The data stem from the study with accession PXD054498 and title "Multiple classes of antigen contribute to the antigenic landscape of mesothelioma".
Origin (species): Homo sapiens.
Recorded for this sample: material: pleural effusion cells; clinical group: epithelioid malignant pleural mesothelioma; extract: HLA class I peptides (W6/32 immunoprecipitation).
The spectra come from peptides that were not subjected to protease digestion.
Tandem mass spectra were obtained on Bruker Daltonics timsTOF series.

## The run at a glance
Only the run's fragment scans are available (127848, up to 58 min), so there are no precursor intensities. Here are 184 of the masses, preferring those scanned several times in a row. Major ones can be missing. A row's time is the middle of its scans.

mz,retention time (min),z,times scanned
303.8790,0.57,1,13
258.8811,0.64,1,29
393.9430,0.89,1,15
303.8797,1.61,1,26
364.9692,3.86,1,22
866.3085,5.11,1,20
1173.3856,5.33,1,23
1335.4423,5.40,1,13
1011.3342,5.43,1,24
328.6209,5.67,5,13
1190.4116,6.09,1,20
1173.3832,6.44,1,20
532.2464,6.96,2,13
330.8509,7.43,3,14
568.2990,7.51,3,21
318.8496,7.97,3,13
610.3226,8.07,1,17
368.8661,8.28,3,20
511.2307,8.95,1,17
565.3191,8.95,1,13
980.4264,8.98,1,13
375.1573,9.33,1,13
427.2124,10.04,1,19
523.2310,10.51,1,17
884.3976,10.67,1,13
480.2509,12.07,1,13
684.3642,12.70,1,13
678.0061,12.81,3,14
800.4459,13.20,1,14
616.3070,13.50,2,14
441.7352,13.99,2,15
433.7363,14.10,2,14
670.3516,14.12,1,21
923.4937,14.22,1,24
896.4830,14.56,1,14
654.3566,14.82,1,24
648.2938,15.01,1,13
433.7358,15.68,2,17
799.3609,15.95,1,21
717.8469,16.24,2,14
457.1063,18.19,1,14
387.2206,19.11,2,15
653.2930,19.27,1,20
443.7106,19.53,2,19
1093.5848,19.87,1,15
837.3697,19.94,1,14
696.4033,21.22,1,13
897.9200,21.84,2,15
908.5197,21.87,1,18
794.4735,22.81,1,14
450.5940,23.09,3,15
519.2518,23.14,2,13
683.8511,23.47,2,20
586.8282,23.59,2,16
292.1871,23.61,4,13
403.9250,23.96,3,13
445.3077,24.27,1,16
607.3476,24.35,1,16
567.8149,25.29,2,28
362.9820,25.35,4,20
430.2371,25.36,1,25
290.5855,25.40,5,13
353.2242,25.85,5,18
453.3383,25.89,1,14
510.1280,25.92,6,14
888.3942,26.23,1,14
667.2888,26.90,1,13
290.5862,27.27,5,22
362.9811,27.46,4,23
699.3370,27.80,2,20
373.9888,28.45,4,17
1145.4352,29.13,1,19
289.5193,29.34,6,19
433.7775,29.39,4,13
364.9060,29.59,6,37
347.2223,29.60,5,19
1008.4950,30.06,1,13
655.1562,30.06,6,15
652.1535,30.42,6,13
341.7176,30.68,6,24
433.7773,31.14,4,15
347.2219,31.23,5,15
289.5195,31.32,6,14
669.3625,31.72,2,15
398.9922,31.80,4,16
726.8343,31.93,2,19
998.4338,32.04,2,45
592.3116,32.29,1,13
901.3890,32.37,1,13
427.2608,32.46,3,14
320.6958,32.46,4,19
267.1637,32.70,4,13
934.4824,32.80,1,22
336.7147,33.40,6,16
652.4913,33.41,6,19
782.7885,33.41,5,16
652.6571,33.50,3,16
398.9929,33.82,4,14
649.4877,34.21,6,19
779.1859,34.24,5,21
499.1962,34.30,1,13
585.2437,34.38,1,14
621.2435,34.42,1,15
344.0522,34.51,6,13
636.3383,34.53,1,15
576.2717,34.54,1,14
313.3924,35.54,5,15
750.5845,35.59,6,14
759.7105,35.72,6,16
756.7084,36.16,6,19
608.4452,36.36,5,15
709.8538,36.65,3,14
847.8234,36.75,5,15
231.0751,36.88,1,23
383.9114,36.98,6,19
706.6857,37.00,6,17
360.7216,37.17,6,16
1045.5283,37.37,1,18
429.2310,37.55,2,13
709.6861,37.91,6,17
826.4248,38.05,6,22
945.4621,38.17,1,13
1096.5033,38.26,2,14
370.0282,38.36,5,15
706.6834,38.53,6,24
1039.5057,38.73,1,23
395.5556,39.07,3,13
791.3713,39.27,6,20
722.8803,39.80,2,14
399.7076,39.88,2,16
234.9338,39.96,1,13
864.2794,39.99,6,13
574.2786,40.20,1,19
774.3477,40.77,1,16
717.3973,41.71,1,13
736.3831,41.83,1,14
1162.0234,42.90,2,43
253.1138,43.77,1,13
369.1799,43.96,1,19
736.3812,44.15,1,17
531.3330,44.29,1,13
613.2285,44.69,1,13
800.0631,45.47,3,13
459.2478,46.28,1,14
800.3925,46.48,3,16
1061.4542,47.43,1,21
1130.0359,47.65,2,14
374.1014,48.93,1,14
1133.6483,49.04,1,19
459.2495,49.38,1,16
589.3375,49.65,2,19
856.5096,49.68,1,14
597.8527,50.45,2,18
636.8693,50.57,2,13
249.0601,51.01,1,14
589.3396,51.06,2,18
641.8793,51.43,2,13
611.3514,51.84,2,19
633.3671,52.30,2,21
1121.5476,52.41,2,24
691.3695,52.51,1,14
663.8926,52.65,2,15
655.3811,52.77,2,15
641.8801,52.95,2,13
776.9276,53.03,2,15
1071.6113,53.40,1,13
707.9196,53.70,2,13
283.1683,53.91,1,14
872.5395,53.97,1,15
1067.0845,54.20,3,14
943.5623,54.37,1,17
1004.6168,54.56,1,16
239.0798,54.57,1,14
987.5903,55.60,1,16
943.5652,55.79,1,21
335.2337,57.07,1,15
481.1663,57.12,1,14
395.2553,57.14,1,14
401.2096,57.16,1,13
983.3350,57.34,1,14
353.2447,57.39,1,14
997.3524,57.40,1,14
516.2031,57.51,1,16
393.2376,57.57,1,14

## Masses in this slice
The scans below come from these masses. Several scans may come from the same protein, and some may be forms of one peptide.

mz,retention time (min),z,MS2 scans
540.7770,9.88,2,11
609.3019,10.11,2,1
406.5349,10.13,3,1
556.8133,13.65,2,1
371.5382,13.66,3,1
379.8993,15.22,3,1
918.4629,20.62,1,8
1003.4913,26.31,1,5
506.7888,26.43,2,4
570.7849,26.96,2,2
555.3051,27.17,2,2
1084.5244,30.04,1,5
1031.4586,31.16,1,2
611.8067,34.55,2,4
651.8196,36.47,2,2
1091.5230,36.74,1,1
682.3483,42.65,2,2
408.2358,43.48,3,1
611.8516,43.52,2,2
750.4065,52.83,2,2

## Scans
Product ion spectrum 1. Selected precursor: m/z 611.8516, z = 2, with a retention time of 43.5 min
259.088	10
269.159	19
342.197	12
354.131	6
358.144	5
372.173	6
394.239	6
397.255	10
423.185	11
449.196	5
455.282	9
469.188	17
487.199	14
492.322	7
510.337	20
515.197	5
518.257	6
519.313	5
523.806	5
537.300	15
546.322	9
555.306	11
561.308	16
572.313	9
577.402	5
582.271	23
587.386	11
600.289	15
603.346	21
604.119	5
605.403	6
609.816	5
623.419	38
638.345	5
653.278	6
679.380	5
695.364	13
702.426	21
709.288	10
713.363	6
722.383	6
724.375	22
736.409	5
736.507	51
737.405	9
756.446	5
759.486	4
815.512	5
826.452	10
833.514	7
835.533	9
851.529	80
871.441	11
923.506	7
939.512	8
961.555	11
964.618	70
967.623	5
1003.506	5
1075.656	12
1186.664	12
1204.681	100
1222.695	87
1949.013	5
Sequence: EEIDLLIKHL, probability 99%
Source protein: Mitogen-activated protein kinase kinase kinase 8 (MAP3K8, P41279)
Ion assignments: 269.159 (y2), 397.255 (y3), 510.337 (y4), 623.419 (y5), 736.507 (y6), 851.529 (y7), 964.618 (y8), 259.088 (b2), 372.173 (b3), 487.199 (b4), 600.289 (b5), 713.363 (b6), 826.452 (b7), 492.322 (y4-18), 833.514 (y7-18), 1075.656 (y9-18), 469.188 (b4-18), 582.271 (b5-18), 695.364 (b6-18), 537.300 (b9-18^2), 603.346 (p-17^2), 1222.695 (p), 342.197 (internal-IDL), 455.282 (internal-IDLL)

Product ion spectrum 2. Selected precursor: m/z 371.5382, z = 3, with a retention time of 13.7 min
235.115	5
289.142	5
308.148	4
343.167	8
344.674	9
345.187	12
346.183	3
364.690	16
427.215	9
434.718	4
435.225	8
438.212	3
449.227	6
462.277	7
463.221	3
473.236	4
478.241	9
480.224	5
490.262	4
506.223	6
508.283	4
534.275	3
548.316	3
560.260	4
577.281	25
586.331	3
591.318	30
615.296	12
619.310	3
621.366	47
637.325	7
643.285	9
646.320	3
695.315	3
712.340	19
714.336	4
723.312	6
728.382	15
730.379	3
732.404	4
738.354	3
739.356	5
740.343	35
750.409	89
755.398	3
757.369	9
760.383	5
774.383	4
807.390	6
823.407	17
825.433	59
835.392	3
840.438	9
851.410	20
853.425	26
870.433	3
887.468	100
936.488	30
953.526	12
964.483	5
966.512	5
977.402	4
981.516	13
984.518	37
Sequence: KPHEGRYIL, probability 90%
Source protein: Tyrosine-protein kinase Mer (MERTK, Q12866)
Ion assignments: 621.366 (y5), 750.409 (y6), 887.468 (y7), 984.518 (y8), 434.718 (b7^2), 981.516 (b8), 732.404 (y6-18), 870.433 (y7-17), 966.512 (y8-18), 346.183 (b3-17), 344.674 (b6-17^2), 851.410 (b7-17), 964.483 (b8-17), 953.526 (a8), 235.115 (internal-PH), 343.167 (internal-EGR), 480.224 (internal-HEGR), 577.281 (internal-PHEGR), 740.343 (internal-PHEGRY)

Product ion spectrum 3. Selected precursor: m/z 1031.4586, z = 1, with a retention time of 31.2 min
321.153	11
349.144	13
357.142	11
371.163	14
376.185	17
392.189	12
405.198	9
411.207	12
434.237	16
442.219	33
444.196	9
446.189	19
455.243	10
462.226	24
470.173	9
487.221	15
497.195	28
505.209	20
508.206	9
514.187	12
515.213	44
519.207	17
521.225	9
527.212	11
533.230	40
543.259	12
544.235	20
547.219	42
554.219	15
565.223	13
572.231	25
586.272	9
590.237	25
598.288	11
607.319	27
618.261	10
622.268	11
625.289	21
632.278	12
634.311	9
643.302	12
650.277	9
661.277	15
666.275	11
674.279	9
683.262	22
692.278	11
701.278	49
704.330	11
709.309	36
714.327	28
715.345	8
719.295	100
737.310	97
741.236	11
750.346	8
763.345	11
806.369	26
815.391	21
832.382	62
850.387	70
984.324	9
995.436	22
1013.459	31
Sequence: SETAGSGFLY, probability 99%
Source protein: Ubiquitin carboxyl-terminal hydrolase 32 (USP32, Q8NFA0)
Ion assignments: 442.219 (y3), 586.272 (y5), 643.302 (y6), 714.327 (y7), 815.391 (y8), 446.189 (b5), 533.230 (b6), 590.237 (b7), 737.310 (b8), 850.387 (b9), 625.289 (y6-18), 515.213 (b6-18), 572.231 (b7-18), 719.295 (b8-18), 832.382 (b9-18), 709.309 (a8), 1013.459 (p-18), 349.144 (internal-GSGF)

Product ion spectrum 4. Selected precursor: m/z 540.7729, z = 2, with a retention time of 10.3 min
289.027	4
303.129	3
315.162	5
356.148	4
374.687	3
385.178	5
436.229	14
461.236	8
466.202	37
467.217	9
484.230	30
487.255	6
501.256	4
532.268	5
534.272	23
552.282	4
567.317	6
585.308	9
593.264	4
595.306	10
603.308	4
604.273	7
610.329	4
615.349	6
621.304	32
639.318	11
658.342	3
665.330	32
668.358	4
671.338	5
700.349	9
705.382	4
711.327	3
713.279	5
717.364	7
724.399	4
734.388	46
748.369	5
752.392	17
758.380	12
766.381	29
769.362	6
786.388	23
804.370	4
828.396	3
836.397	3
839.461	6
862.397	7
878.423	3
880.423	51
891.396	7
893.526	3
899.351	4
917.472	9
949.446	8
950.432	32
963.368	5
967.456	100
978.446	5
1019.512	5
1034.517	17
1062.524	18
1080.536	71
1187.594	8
Sequence: ISNTAKHFY, probability 99%
Source protein: Mitogen-activated protein kinase kinase kinase 8 (MAP3K8, P41279)
Ion assignments: 466.202 (y3), 665.330 (y5), 766.381 (y6), 880.423 (y7), 967.456 (y8), 484.230 (y8^2), 315.162 (b3), 487.255 (b5), 615.349 (b6), 752.392 (b7), 748.369 (y6-18), 374.687 (y6-18^2), 862.397 (y7-18), 949.446 (y8-18), 950.432 (y8-17), 734.388 (b7-18), 724.399 (a7), 532.268 (p-17^2), 1080.536 (p), 303.129 (internal-SNT)

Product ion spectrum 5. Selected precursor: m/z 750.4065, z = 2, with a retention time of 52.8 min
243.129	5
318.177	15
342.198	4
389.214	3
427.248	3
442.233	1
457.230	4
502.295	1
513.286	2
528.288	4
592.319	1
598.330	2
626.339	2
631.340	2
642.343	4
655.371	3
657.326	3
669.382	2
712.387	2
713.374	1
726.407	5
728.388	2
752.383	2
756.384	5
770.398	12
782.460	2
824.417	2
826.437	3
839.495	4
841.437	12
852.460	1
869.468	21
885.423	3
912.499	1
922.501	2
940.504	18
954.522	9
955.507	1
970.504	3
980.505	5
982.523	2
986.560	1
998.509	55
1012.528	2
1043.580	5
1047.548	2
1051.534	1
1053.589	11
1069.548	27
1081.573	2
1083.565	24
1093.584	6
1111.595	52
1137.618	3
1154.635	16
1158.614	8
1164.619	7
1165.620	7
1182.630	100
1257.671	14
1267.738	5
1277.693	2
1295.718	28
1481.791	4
Sequence: IEVDGKQVELALW, probability 99%
Source protein: Transforming protein RhoA (RHOA, P61586) (or a close relative)
Ion assignments: 318.177 (y2), 389.214 (y3), 502.295 (y4), 631.340 (y5), 986.560 (y8), 1043.580 (y9), 1158.614 (y10), 1257.671 (y11), 243.129 (b2), 342.198 (b3), 457.230 (b4), 642.343 (b6), 770.398 (b7), 869.468 (b8), 998.509 (b9), 1111.595 (b10), 1182.630 (b11), 1295.718 (b12), 712.387 (y6-18), 841.437 (y7-17), 513.286 (y9-18^2), 752.383 (b7-18), 980.505 (b9-18), 1093.584 (b10-18), 1164.619 (b11-18), 1165.620 (b11-17), 1277.693 (b12-18), 970.504 (a9), 1154.635 (a11), 427.248 (internal-ELAL)

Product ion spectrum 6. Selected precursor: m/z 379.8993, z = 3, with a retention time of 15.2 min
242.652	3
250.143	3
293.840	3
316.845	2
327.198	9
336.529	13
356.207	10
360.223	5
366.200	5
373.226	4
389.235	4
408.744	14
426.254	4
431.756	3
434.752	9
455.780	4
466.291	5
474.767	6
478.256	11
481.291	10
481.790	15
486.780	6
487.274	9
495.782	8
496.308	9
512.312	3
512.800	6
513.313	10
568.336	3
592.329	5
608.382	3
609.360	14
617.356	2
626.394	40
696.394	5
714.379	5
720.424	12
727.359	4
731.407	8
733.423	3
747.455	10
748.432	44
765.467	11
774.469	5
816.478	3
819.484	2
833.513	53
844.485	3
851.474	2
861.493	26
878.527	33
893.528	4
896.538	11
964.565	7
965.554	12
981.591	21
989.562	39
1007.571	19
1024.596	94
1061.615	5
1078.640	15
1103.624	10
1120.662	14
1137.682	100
Sequence: LRQNPLERL-(amid), probability 55% or none of these, probability 45%
Source protein: Microtubule-associated serine/threonine-protein kinase 4 (MAST4, O15021), if the peptide is right
Ion assignments: 626.394 (y5), 434.752 (y7^2), 1024.596 (y8), 512.800 (y8^2), 609.360 (b5), 851.474 (b7), 1007.571 (b8), 608.382 (y5-18), 592.329 (b5-17), 989.562 (b8-18), 495.782 (b8-17^2), 1137.682 (p)

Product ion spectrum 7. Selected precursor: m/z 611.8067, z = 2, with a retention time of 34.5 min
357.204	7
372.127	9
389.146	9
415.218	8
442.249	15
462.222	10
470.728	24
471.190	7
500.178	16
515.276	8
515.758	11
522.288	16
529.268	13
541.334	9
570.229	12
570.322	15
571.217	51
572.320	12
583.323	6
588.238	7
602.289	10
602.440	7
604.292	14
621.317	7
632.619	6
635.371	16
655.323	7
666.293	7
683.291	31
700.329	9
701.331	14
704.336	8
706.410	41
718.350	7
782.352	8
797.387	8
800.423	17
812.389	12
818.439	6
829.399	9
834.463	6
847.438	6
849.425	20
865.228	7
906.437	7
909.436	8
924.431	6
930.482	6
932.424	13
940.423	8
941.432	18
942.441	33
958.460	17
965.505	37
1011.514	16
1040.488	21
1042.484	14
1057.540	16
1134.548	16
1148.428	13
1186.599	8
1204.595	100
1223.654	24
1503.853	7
Sequence: QEMQALKEVF, probability 99%
Source protein: Putative EP400-like protein (EP400P1, Q6ZTU2) (or a close relative)
Ion assignments: 522.288 (y4), 635.371 (y5), 706.410 (y6), 834.463 (y7), 965.505 (y8), 389.146 (b3), 588.238 (b5), 701.331 (b6), 415.218 (b7^2), 958.460 (b8), 1057.540 (b9), 529.268 (b9^2), 372.127 (b3-17), 500.178 (b4-17), 570.229 (b5-18), 571.217 (b5-17), 812.389 (b7-17), 941.432 (b8-17), 470.728 (b8-18^2), 1040.488 (b9-17)

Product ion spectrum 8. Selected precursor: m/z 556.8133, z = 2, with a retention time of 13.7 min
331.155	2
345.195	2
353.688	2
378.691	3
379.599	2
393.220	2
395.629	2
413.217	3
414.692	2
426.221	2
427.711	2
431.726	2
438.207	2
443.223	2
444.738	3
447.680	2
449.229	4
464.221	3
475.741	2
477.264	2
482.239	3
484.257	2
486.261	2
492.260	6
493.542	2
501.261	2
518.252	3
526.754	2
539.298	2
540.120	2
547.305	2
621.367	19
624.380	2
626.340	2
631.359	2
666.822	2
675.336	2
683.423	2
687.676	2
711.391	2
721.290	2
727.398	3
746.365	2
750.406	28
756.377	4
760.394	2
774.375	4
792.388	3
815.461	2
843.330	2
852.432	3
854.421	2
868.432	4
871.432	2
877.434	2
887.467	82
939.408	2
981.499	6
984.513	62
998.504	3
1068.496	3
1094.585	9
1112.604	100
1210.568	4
The same neutral mass as scan 2, at another charge and at about the same time. The peaks in common include scan 2's b8, y5, y6, y7 and y8.
Sequence: KPHEGRYIL, probability 99%
Source protein: Tyrosine-protein kinase Mer (MERTK, Q12866)
Ion assignments: 621.367 (y5), 750.406 (y6), 887.467 (y7), 984.513 (y8), 492.260 (b4), 868.432 (b7), 981.499 (b8), 547.305 (y4-17), 484.257 (y8-17^2), 345.195 (b3-18), 1112.604 (p)

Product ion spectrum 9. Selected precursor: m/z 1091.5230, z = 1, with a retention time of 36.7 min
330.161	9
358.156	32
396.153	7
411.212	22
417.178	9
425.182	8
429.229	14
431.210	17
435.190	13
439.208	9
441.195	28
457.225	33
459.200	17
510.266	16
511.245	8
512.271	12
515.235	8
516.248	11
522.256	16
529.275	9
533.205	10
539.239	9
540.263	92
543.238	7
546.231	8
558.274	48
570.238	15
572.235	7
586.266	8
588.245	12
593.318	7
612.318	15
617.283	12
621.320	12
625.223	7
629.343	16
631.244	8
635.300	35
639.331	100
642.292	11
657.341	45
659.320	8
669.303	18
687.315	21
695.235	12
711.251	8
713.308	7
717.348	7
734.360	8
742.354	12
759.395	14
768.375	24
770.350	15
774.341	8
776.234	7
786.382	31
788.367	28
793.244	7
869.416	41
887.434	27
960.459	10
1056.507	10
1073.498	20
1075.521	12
Sequence: EEVVTVETW, probability 99%
Source protein: Glutathione S-transferase P (GSTP1, P09211)
Ion assignments: 435.190 (y3), 635.300 (y5), 734.360 (y6), 358.156 (b3), 457.225 (b4), 558.274 (b5), 657.341 (b6), 786.382 (b7), 887.434 (b8), 417.178 (y3-18), 516.248 (y4-18), 617.283 (y5-18), 439.208 (b4-18), 540.263 (b5-18), 639.331 (b6-18), 768.375 (b7-18), 869.416 (b8-18), 330.161 (a3), 429.229 (a4), 629.343 (a6), 1073.498 (p-18), 431.210 (internal-TVET)

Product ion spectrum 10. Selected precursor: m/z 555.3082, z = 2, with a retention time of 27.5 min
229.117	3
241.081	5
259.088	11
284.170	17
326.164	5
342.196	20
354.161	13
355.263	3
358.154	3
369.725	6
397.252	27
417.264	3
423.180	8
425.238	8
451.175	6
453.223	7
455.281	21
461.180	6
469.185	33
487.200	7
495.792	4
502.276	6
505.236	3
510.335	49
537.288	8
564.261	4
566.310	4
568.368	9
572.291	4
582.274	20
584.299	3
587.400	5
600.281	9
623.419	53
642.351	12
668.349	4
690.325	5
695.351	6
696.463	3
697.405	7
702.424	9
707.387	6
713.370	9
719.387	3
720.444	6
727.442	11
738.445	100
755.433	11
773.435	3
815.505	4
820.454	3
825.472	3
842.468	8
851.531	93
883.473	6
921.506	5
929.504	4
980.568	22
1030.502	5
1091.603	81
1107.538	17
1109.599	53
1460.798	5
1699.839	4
Against scan 1, the neutral mass is about 113.09 Da lighter. The peaks in common include scan 1's b2, b4, b5 and b6. Moved by the same mass: that scan's y3 to 284.170 (y2 here), y4 to 397.252 (y3 here), y5 to 510.335 (y4 here), y6 to 623.419 (y5 here), y7 to 738.445 (y6 here).
Sequence: EEIDLLIKH, probability 99%
Source protein: Mitogen-activated protein kinase kinase kinase 8 (MAP3K8, P41279)
Ion assignments: 284.170 (y2), 397.252 (y3), 510.335 (y4), 623.419 (y5), 738.445 (y6), 369.725 (y6^2), 851.531 (y7), 980.568 (y8), 259.088 (b2), 487.200 (b4), 600.281 (b5), 713.370 (b6), 417.264 (y7-18^2), 241.081 (b2-18), 354.161 (b3-18), 469.185 (b4-18), 582.274 (b5-18), 695.351 (b6-18), 572.291 (a5), 1109.599 (p), 229.117 (internal-ID), 342.196 (internal-IDL), 355.263 (internal-LIK), 358.154 (internal-EID), 455.281 (internal-IDLL)

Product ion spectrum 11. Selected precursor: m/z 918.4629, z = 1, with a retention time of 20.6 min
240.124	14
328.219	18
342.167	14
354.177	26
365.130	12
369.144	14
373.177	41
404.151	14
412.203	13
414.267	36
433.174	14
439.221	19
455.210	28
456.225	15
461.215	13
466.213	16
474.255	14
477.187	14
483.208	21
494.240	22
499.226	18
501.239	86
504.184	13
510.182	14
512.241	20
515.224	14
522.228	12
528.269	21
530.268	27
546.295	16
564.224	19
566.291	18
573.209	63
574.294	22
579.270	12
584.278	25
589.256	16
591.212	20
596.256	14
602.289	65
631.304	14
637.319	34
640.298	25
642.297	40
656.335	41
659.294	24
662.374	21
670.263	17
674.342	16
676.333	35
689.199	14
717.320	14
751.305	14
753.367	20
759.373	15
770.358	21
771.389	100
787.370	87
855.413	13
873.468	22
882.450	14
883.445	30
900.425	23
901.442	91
Sequence: FPQQTGQL, probability 99%
Source protein: Hepcidin (HAMP, P81172)
Ion assignments: 546.295 (y5), 674.342 (y6), 771.389 (y7), 373.177 (b3), 501.239 (b4), 602.289 (b5), 659.294 (b6), 787.370 (b7), 528.269 (y5-18), 656.335 (y6-18), 753.367 (y7-18), 584.278 (b5-18), 642.297 (b6-17), 770.358 (b7-17), 574.294 (a5), 631.304 (a6), 759.373 (a7), 900.425 (p-18), 901.442 (p-17), 354.177 (internal-PQQ), 512.241 (internal-PQQTG), 640.298 (internal-PQQTGQ)

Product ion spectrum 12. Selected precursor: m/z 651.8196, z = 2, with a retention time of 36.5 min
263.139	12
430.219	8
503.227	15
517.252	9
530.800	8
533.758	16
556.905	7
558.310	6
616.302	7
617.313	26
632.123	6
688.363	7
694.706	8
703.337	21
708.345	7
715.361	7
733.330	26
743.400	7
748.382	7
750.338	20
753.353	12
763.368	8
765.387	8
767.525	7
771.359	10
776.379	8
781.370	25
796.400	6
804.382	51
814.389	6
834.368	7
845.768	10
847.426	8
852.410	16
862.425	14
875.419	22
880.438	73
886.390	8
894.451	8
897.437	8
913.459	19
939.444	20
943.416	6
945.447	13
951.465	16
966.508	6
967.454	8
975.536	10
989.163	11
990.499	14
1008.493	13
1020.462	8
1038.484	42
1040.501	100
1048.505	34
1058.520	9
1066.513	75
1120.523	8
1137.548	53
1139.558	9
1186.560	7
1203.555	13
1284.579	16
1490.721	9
Sequence: VYTSKSDVWAF, probability 99%
Source protein: Tyrosine-protein kinase Mer (MERTK, Q12866)
Ion assignments: 852.410 (y7), 939.444 (y8), 1040.501 (y9), 1203.555 (y10), 263.139 (b2), 781.370 (b7), 880.438 (b8), 1066.513 (b9), 533.758 (b9^2), 1137.548 (b10), 1186.560 (y10-17), 763.368 (b7-18), 862.425 (b8-18), 1048.505 (b9-18), 1120.523 (b10-17)

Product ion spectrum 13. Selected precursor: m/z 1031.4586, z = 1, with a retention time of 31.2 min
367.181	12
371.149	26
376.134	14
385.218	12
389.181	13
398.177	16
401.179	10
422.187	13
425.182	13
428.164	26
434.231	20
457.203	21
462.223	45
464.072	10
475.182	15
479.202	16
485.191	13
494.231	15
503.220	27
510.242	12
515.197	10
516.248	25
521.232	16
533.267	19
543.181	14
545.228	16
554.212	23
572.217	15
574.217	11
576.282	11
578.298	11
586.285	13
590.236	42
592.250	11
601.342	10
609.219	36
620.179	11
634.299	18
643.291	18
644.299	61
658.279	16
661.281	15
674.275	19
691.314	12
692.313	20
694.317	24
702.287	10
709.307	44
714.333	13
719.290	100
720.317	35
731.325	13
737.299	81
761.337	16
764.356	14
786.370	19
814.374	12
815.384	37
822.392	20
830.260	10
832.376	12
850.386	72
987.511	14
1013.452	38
The same precursor as scan 3 and at about the same time. Shared peaks include scan 3's b7, b8, b9, y5, y6, y7 and y8.
Sequence: SETAGSGFLY, probability 99%
Source protein: Ubiquitin carboxyl-terminal hydrolase 32 (USP32, Q8NFA0)
Ion assignments: 586.285 (y5), 643.291 (y6), 714.333 (y7), 815.384 (y8), 590.236 (b7), 737.299 (b8), 850.386 (b9), 428.164 (b5-18), 515.197 (b6-18), 572.217 (b7-18), 719.290 (b8-18), 832.376 (b9-18), 709.307 (a8), 822.392 (a9), 1013.452 (p-18)

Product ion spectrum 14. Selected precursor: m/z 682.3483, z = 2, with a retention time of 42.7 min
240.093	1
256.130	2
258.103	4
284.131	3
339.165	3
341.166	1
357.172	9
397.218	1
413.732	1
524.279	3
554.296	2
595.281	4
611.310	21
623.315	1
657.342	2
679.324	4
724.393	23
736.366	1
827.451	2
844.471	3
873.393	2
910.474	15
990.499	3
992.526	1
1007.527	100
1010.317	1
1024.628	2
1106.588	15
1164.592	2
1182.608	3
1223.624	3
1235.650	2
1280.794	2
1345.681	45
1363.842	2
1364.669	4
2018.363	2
Sequence: QEVPWLSSVRY, probability 99%
Source protein: Mitogen-activated protein kinase kinase kinase 8 (MAP3K8, P41279)
Ion assignments: 524.279 (y4), 611.310 (y5), 724.393 (y6), 910.474 (y7), 1007.527 (y8), 1106.588 (y9), 1235.650 (y10), 258.103 (b2), 357.172 (b3), 1182.608 (b10), 990.499 (y8-17), 240.093 (b2-18), 339.165 (b3-18), 736.366 (b6-17), 1164.592 (b10-18), 397.218 (internal-PWL)

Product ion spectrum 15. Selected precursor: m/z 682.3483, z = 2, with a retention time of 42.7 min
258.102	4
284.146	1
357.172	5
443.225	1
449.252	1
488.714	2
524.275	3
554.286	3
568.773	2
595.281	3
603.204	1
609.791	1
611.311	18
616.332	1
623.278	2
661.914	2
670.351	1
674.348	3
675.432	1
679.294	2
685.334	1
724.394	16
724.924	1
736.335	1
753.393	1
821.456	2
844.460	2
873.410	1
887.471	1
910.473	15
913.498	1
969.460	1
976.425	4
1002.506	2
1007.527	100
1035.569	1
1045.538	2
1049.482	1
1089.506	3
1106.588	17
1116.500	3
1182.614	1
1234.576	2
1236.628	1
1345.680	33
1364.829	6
Same precursor as scan 14 and at about the same time. The peaks in common include scan 14's b3, b10, y4, y5, y6, y7, y8 and y9.
Sequence: QEVPWLSSVRY, probability 99%
Source protein: Mitogen-activated protein kinase kinase kinase 8 (MAP3K8, P41279)
Ion assignments: 524.275 (y4), 611.311 (y5), 724.394 (y6), 910.473 (y7), 1007.527 (y8), 1106.588 (y9), 258.102 (b2), 357.172 (b3), 753.393 (b6), 1182.614 (b10), 623.278 (b5-17), 670.351 (internal-PWLSSV)

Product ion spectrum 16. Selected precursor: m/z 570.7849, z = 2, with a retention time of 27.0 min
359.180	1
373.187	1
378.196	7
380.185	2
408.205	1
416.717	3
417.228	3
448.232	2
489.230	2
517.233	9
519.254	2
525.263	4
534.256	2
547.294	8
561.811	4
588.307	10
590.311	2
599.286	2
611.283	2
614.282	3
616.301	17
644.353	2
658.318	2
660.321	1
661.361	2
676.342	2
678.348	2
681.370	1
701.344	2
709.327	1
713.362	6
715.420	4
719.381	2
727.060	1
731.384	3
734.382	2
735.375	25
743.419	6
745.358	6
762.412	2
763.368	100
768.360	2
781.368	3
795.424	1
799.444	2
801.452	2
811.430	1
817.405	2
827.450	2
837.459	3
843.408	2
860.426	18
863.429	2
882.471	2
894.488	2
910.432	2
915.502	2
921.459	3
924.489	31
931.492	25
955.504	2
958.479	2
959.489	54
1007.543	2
Sequence: SESGRVFPVY, probability 99%
Source protein: Retinal dehydrogenase 2 (ALDH1A2, O94788)
Ion assignments: 378.196 (y3), 525.263 (y4), 837.459 (y7), 924.489 (y8), 517.233 (b5), 616.301 (b6), 763.368 (b7), 860.426 (b8), 959.489 (b9), 745.358 (b7-18), 373.187 (b7-18^2), 588.307 (a6), 735.375 (a7), 931.492 (a9)

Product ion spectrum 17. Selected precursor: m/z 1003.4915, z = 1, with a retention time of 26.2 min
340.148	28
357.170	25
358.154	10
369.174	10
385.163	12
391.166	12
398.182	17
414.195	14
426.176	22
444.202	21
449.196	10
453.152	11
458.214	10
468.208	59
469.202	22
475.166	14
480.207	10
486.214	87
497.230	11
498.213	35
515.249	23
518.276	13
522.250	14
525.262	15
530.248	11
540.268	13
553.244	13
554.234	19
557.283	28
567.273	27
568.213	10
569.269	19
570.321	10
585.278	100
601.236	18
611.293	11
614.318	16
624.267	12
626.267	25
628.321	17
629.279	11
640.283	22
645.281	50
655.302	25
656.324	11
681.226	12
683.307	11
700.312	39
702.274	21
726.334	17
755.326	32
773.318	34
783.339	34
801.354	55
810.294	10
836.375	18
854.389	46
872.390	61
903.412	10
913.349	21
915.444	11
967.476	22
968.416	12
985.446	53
Sequence: EEVQVDTAL, probability 99%
Source protein: Dysbindin (DTNBP1, Q96EV8)
Ion assignments: 518.276 (y5), 358.154 (b3), 486.214 (b4), 585.278 (b5), 700.312 (b6), 801.354 (b7), 872.390 (b8), 628.321 (y6-18), 468.208 (b4-18), 567.273 (b5-18), 783.339 (b7-18), 458.214 (a4), 557.283 (a5), 357.170 (internal-EVQ), 444.202 (internal-QVDT)

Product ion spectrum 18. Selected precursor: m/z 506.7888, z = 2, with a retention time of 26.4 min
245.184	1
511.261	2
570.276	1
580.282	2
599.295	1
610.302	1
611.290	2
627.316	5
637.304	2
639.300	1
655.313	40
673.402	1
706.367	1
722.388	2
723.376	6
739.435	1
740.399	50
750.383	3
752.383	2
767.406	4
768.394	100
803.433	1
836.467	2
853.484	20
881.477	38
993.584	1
Sequence: RPQESGILL, probability 99%
Source protein: Mitogen-activated protein kinase kinase kinase 8 (MAP3K8, P41279)
Ion assignments: 245.184 (y2), 511.261 (b4), 655.313 (b6), 768.394 (b7), 881.477 (b8), 580.282 (b5-18), 637.304 (b6-18), 750.383 (b7-18), 627.316 (a6), 740.399 (a7), 853.484 (a8)

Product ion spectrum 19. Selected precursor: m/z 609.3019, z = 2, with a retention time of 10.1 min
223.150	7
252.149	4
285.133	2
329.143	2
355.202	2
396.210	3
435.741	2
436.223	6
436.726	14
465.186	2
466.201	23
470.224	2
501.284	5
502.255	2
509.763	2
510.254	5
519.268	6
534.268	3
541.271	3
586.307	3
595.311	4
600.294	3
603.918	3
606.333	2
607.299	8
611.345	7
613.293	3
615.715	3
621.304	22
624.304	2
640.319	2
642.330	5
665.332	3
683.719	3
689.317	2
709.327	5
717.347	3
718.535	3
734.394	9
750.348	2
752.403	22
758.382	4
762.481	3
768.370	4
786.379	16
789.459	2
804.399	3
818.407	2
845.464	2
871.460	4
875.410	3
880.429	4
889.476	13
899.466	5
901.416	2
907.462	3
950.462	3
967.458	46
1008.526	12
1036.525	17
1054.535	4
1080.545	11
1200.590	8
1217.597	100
Compared with scan 4, this peptide measures about 137.06 Da heavier. Shared peaks include that scan's y3, y5, y7 and y8. Shifted by that mass: scan 4's b5 to 624.304 (b6 here), b6 to 752.403 (b7 here).
Sequence: HISNTAKHFY, probability 99%
Source protein: Mitogen-activated protein kinase kinase kinase 8 (MAP3K8, P41279)
Ion assignments: 329.143 (y2), 466.201 (y3), 665.332 (y5), 880.429 (y7), 967.458 (y8), 1080.545 (y9), 624.304 (b6), 752.403 (b7), 889.476 (b8), 1036.525 (b9), 734.394 (b7-18), 871.460 (b8-18), 436.223 (b8-18^2), 436.726 (b8-17^2), 509.763 (b9-18^2), 510.254 (b9-17^2), 223.150 (a2), 1008.526 (a9), 600.294 (p-18^2), 1217.597 (p), 285.133 (internal-HF)

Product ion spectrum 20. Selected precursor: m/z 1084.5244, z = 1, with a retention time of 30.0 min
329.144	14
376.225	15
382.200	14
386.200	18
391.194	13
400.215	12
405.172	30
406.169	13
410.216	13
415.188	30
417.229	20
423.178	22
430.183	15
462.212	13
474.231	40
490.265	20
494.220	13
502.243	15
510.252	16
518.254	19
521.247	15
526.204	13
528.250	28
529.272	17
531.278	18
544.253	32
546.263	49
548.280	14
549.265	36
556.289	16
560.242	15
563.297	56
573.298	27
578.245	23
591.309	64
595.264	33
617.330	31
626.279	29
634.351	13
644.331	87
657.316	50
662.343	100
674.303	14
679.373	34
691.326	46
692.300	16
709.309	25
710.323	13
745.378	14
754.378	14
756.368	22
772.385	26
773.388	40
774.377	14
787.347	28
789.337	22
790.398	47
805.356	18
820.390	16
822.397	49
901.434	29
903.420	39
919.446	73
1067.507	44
Sequence: VYINTAQEF, probability 99%
Source protein: Deoxyhypusine synthase (DHPS, P49366)
Ion assignments: 423.178 (y3), 494.220 (y4), 595.264 (y5), 709.309 (y6), 822.397 (y7), 376.225 (b3), 490.265 (b4), 591.309 (b5), 662.343 (b6), 790.398 (b7), 919.446 (b8), 405.172 (y3-18), 578.245 (y5-17), 692.300 (y6-17), 805.356 (y7-17), 573.298 (b5-18), 644.331 (b6-18), 772.385 (b7-18), 773.388 (b7-17), 901.434 (b8-18), 634.351 (a6), 1067.507 (p-17), 329.144 (internal-AQE), 391.194 (internal-YIN), 400.215 (internal-INTA), 415.188 (internal-NTAQ), 430.183 (internal-TAQE), 406.169 (y3-18 isotope), 710.323 (y6 isotope)

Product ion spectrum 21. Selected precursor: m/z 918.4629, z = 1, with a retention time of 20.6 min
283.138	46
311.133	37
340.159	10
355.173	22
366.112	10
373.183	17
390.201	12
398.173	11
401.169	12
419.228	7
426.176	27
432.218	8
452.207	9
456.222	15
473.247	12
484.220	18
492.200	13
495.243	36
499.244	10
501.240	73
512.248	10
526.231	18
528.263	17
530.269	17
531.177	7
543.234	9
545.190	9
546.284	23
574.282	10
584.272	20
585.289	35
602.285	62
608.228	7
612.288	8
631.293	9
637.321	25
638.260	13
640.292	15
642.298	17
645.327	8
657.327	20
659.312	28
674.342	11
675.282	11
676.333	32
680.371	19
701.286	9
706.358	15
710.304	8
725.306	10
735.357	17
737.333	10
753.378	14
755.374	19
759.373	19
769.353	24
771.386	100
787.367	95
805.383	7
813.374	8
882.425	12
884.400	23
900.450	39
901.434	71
The same precursor as scan 11 and at about the same time. Recurring here: that scan's b3, b4, b5, b7, y5, y6 and y7.
Sequence: FPQQTGQL, probability 99%
Source protein: Hepcidin (HAMP, P81172)
Ion assignments: 546.284 (y5), 674.342 (y6), 771.386 (y7), 373.183 (b3), 501.240 (b4), 602.285 (b5), 659.312 (b6), 787.367 (b7), 753.378 (y7-18), 484.220 (b4-17), 584.272 (b5-18), 769.353 (b7-18), 473.247 (a4), 759.373 (a7), 900.450 (p-18), 901.434 (p-17), 512.248 (internal-PQQTG), 640.292 (internal-PQQTGQ)

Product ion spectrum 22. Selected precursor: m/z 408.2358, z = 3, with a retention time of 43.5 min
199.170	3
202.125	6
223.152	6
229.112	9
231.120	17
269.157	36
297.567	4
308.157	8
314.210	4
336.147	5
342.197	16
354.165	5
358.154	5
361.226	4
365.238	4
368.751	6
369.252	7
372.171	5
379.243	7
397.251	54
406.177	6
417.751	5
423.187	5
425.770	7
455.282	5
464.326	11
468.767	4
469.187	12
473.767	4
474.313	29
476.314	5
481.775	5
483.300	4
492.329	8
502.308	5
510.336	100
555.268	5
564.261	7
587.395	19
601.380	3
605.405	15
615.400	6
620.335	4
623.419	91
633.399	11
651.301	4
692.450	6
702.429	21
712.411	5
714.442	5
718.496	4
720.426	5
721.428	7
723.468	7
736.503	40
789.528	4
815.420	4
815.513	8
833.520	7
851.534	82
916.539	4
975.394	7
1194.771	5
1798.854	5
The same neutral mass as scan 1, in a different charge state and at about the same time. Recurring here: scan 1's b3, y2, y3, y4, y5, y6 and y7.
Sequence: EEIDLLIKHL, probability 99%
Source protein: Mitogen-activated protein kinase kinase kinase 8 (MAP3K8, P41279)
Ion assignments: 269.157 (y2), 397.251 (y3), 510.336 (y4), 623.419 (y5), 736.503 (y6), 368.751 (y6^2), 851.534 (y7), 372.171 (b3), 379.243 (y3-18), 492.329 (y4-18), 833.520 (y7-18), 417.751 (y7-17^2), 354.165 (b3-18), 469.187 (b4-18), 468.767 (b8-18^2), 229.112 (internal-ID), 342.197 (internal-IDL), 358.154 (internal-EID), 455.282 (internal-IDLL)

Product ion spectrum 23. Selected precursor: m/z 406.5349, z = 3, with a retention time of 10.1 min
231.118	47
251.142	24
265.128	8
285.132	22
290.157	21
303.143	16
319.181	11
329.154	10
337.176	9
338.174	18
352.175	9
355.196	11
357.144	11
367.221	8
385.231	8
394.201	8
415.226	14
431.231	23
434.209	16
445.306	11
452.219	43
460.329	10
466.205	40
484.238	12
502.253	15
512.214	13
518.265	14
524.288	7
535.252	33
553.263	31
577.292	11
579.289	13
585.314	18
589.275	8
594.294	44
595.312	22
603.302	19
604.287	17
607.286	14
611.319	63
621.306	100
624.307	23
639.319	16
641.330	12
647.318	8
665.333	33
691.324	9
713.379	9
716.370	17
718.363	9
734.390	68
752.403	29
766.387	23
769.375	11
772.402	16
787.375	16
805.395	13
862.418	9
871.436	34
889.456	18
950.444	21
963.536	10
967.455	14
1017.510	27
The same neutral mass as scan 19, in a different charge state and at about the same time. The peaks in common include that scan's b6, b7, b8, y3, y5 and y8.
Sequence: HISNTAKHFY, probability 99%
Source protein: Mitogen-activated protein kinase kinase kinase 8 (MAP3K8, P41279)
Ion assignments: 329.154 (y2), 466.205 (y3), 594.294 (y4), 665.333 (y5), 766.387 (y6), 967.455 (y8), 484.238 (y8^2), 251.142 (b2), 338.174 (b3), 452.219 (b4), 553.263 (b5), 624.307 (b6), 752.403 (b7), 889.456 (b8), 577.292 (y4-17), 862.418 (y7-18), 950.444 (y8-17), 434.209 (b4-18), 535.252 (b5-18), 607.286 (b6-17), 734.390 (b7-18), 871.436 (b8-18), 285.132 (internal-HF), 415.226 (internal-NTAK)

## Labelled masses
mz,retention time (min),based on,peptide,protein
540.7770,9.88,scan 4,ISNTAKHFY,MAP3K8
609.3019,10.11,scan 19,HISNTAKHFY,MAP3K8
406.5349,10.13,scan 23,HISNTAKHFY,MAP3K8
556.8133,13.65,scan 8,KPHEGRYIL,MERTK
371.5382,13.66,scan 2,KPHEGRYIL,MERTK
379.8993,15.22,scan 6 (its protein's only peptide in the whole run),LRQNPLERL-(amid) (uncertain),"MAST4, if the peptide is right (rests on one peptide)"
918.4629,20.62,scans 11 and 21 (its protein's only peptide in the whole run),FPQQTGQL,HAMP (rests on one peptide)
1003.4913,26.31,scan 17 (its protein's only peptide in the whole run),EEVQVDTAL,DTNBP1 (rests on one peptide)
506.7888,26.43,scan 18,RPQESGILL,MAP3K8
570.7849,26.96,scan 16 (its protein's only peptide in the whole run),SESGRVFPVY,ALDH1A2 (rests on one peptide)
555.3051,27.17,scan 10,EEIDLLIKH,MAP3K8
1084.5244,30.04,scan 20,VYINTAQEF,DHPS
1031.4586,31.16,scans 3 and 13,SETAGSGFLY,USP32
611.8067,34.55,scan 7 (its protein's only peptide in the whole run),QEMQALKEVF,EP400P1 (or a close relative) (rests on one peptide)
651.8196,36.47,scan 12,VYTSKSDVWAF,MERTK
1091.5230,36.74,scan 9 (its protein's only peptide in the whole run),EEVVTVETW,GSTP1 (rests on one peptide)
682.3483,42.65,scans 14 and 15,QEVPWLSSVRY,MAP3K8
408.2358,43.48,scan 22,EEIDLLIKHL,MAP3K8
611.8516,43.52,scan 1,EEIDLLIKHL,MAP3K8
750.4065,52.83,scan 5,IEVDGKQVELALW,RHOA (or a close relative)

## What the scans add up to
- Scans 1, 4, 10, 14, 15, 18, 19, 22 and 23: 6 peptides of Mitogen-activated protein kinase kinase kinase 8 (MAP3K8, P41279). These scans cover residues 12-21, 68-78, 90-99 and 102-110 of its 467 residues.
- Scans 2, 8 and 12: 2 peptides of Tyrosine-protein kinase Mer (MERTK, Q12866). These scans cover residues 776-786 and 923-931 of its 999 residues.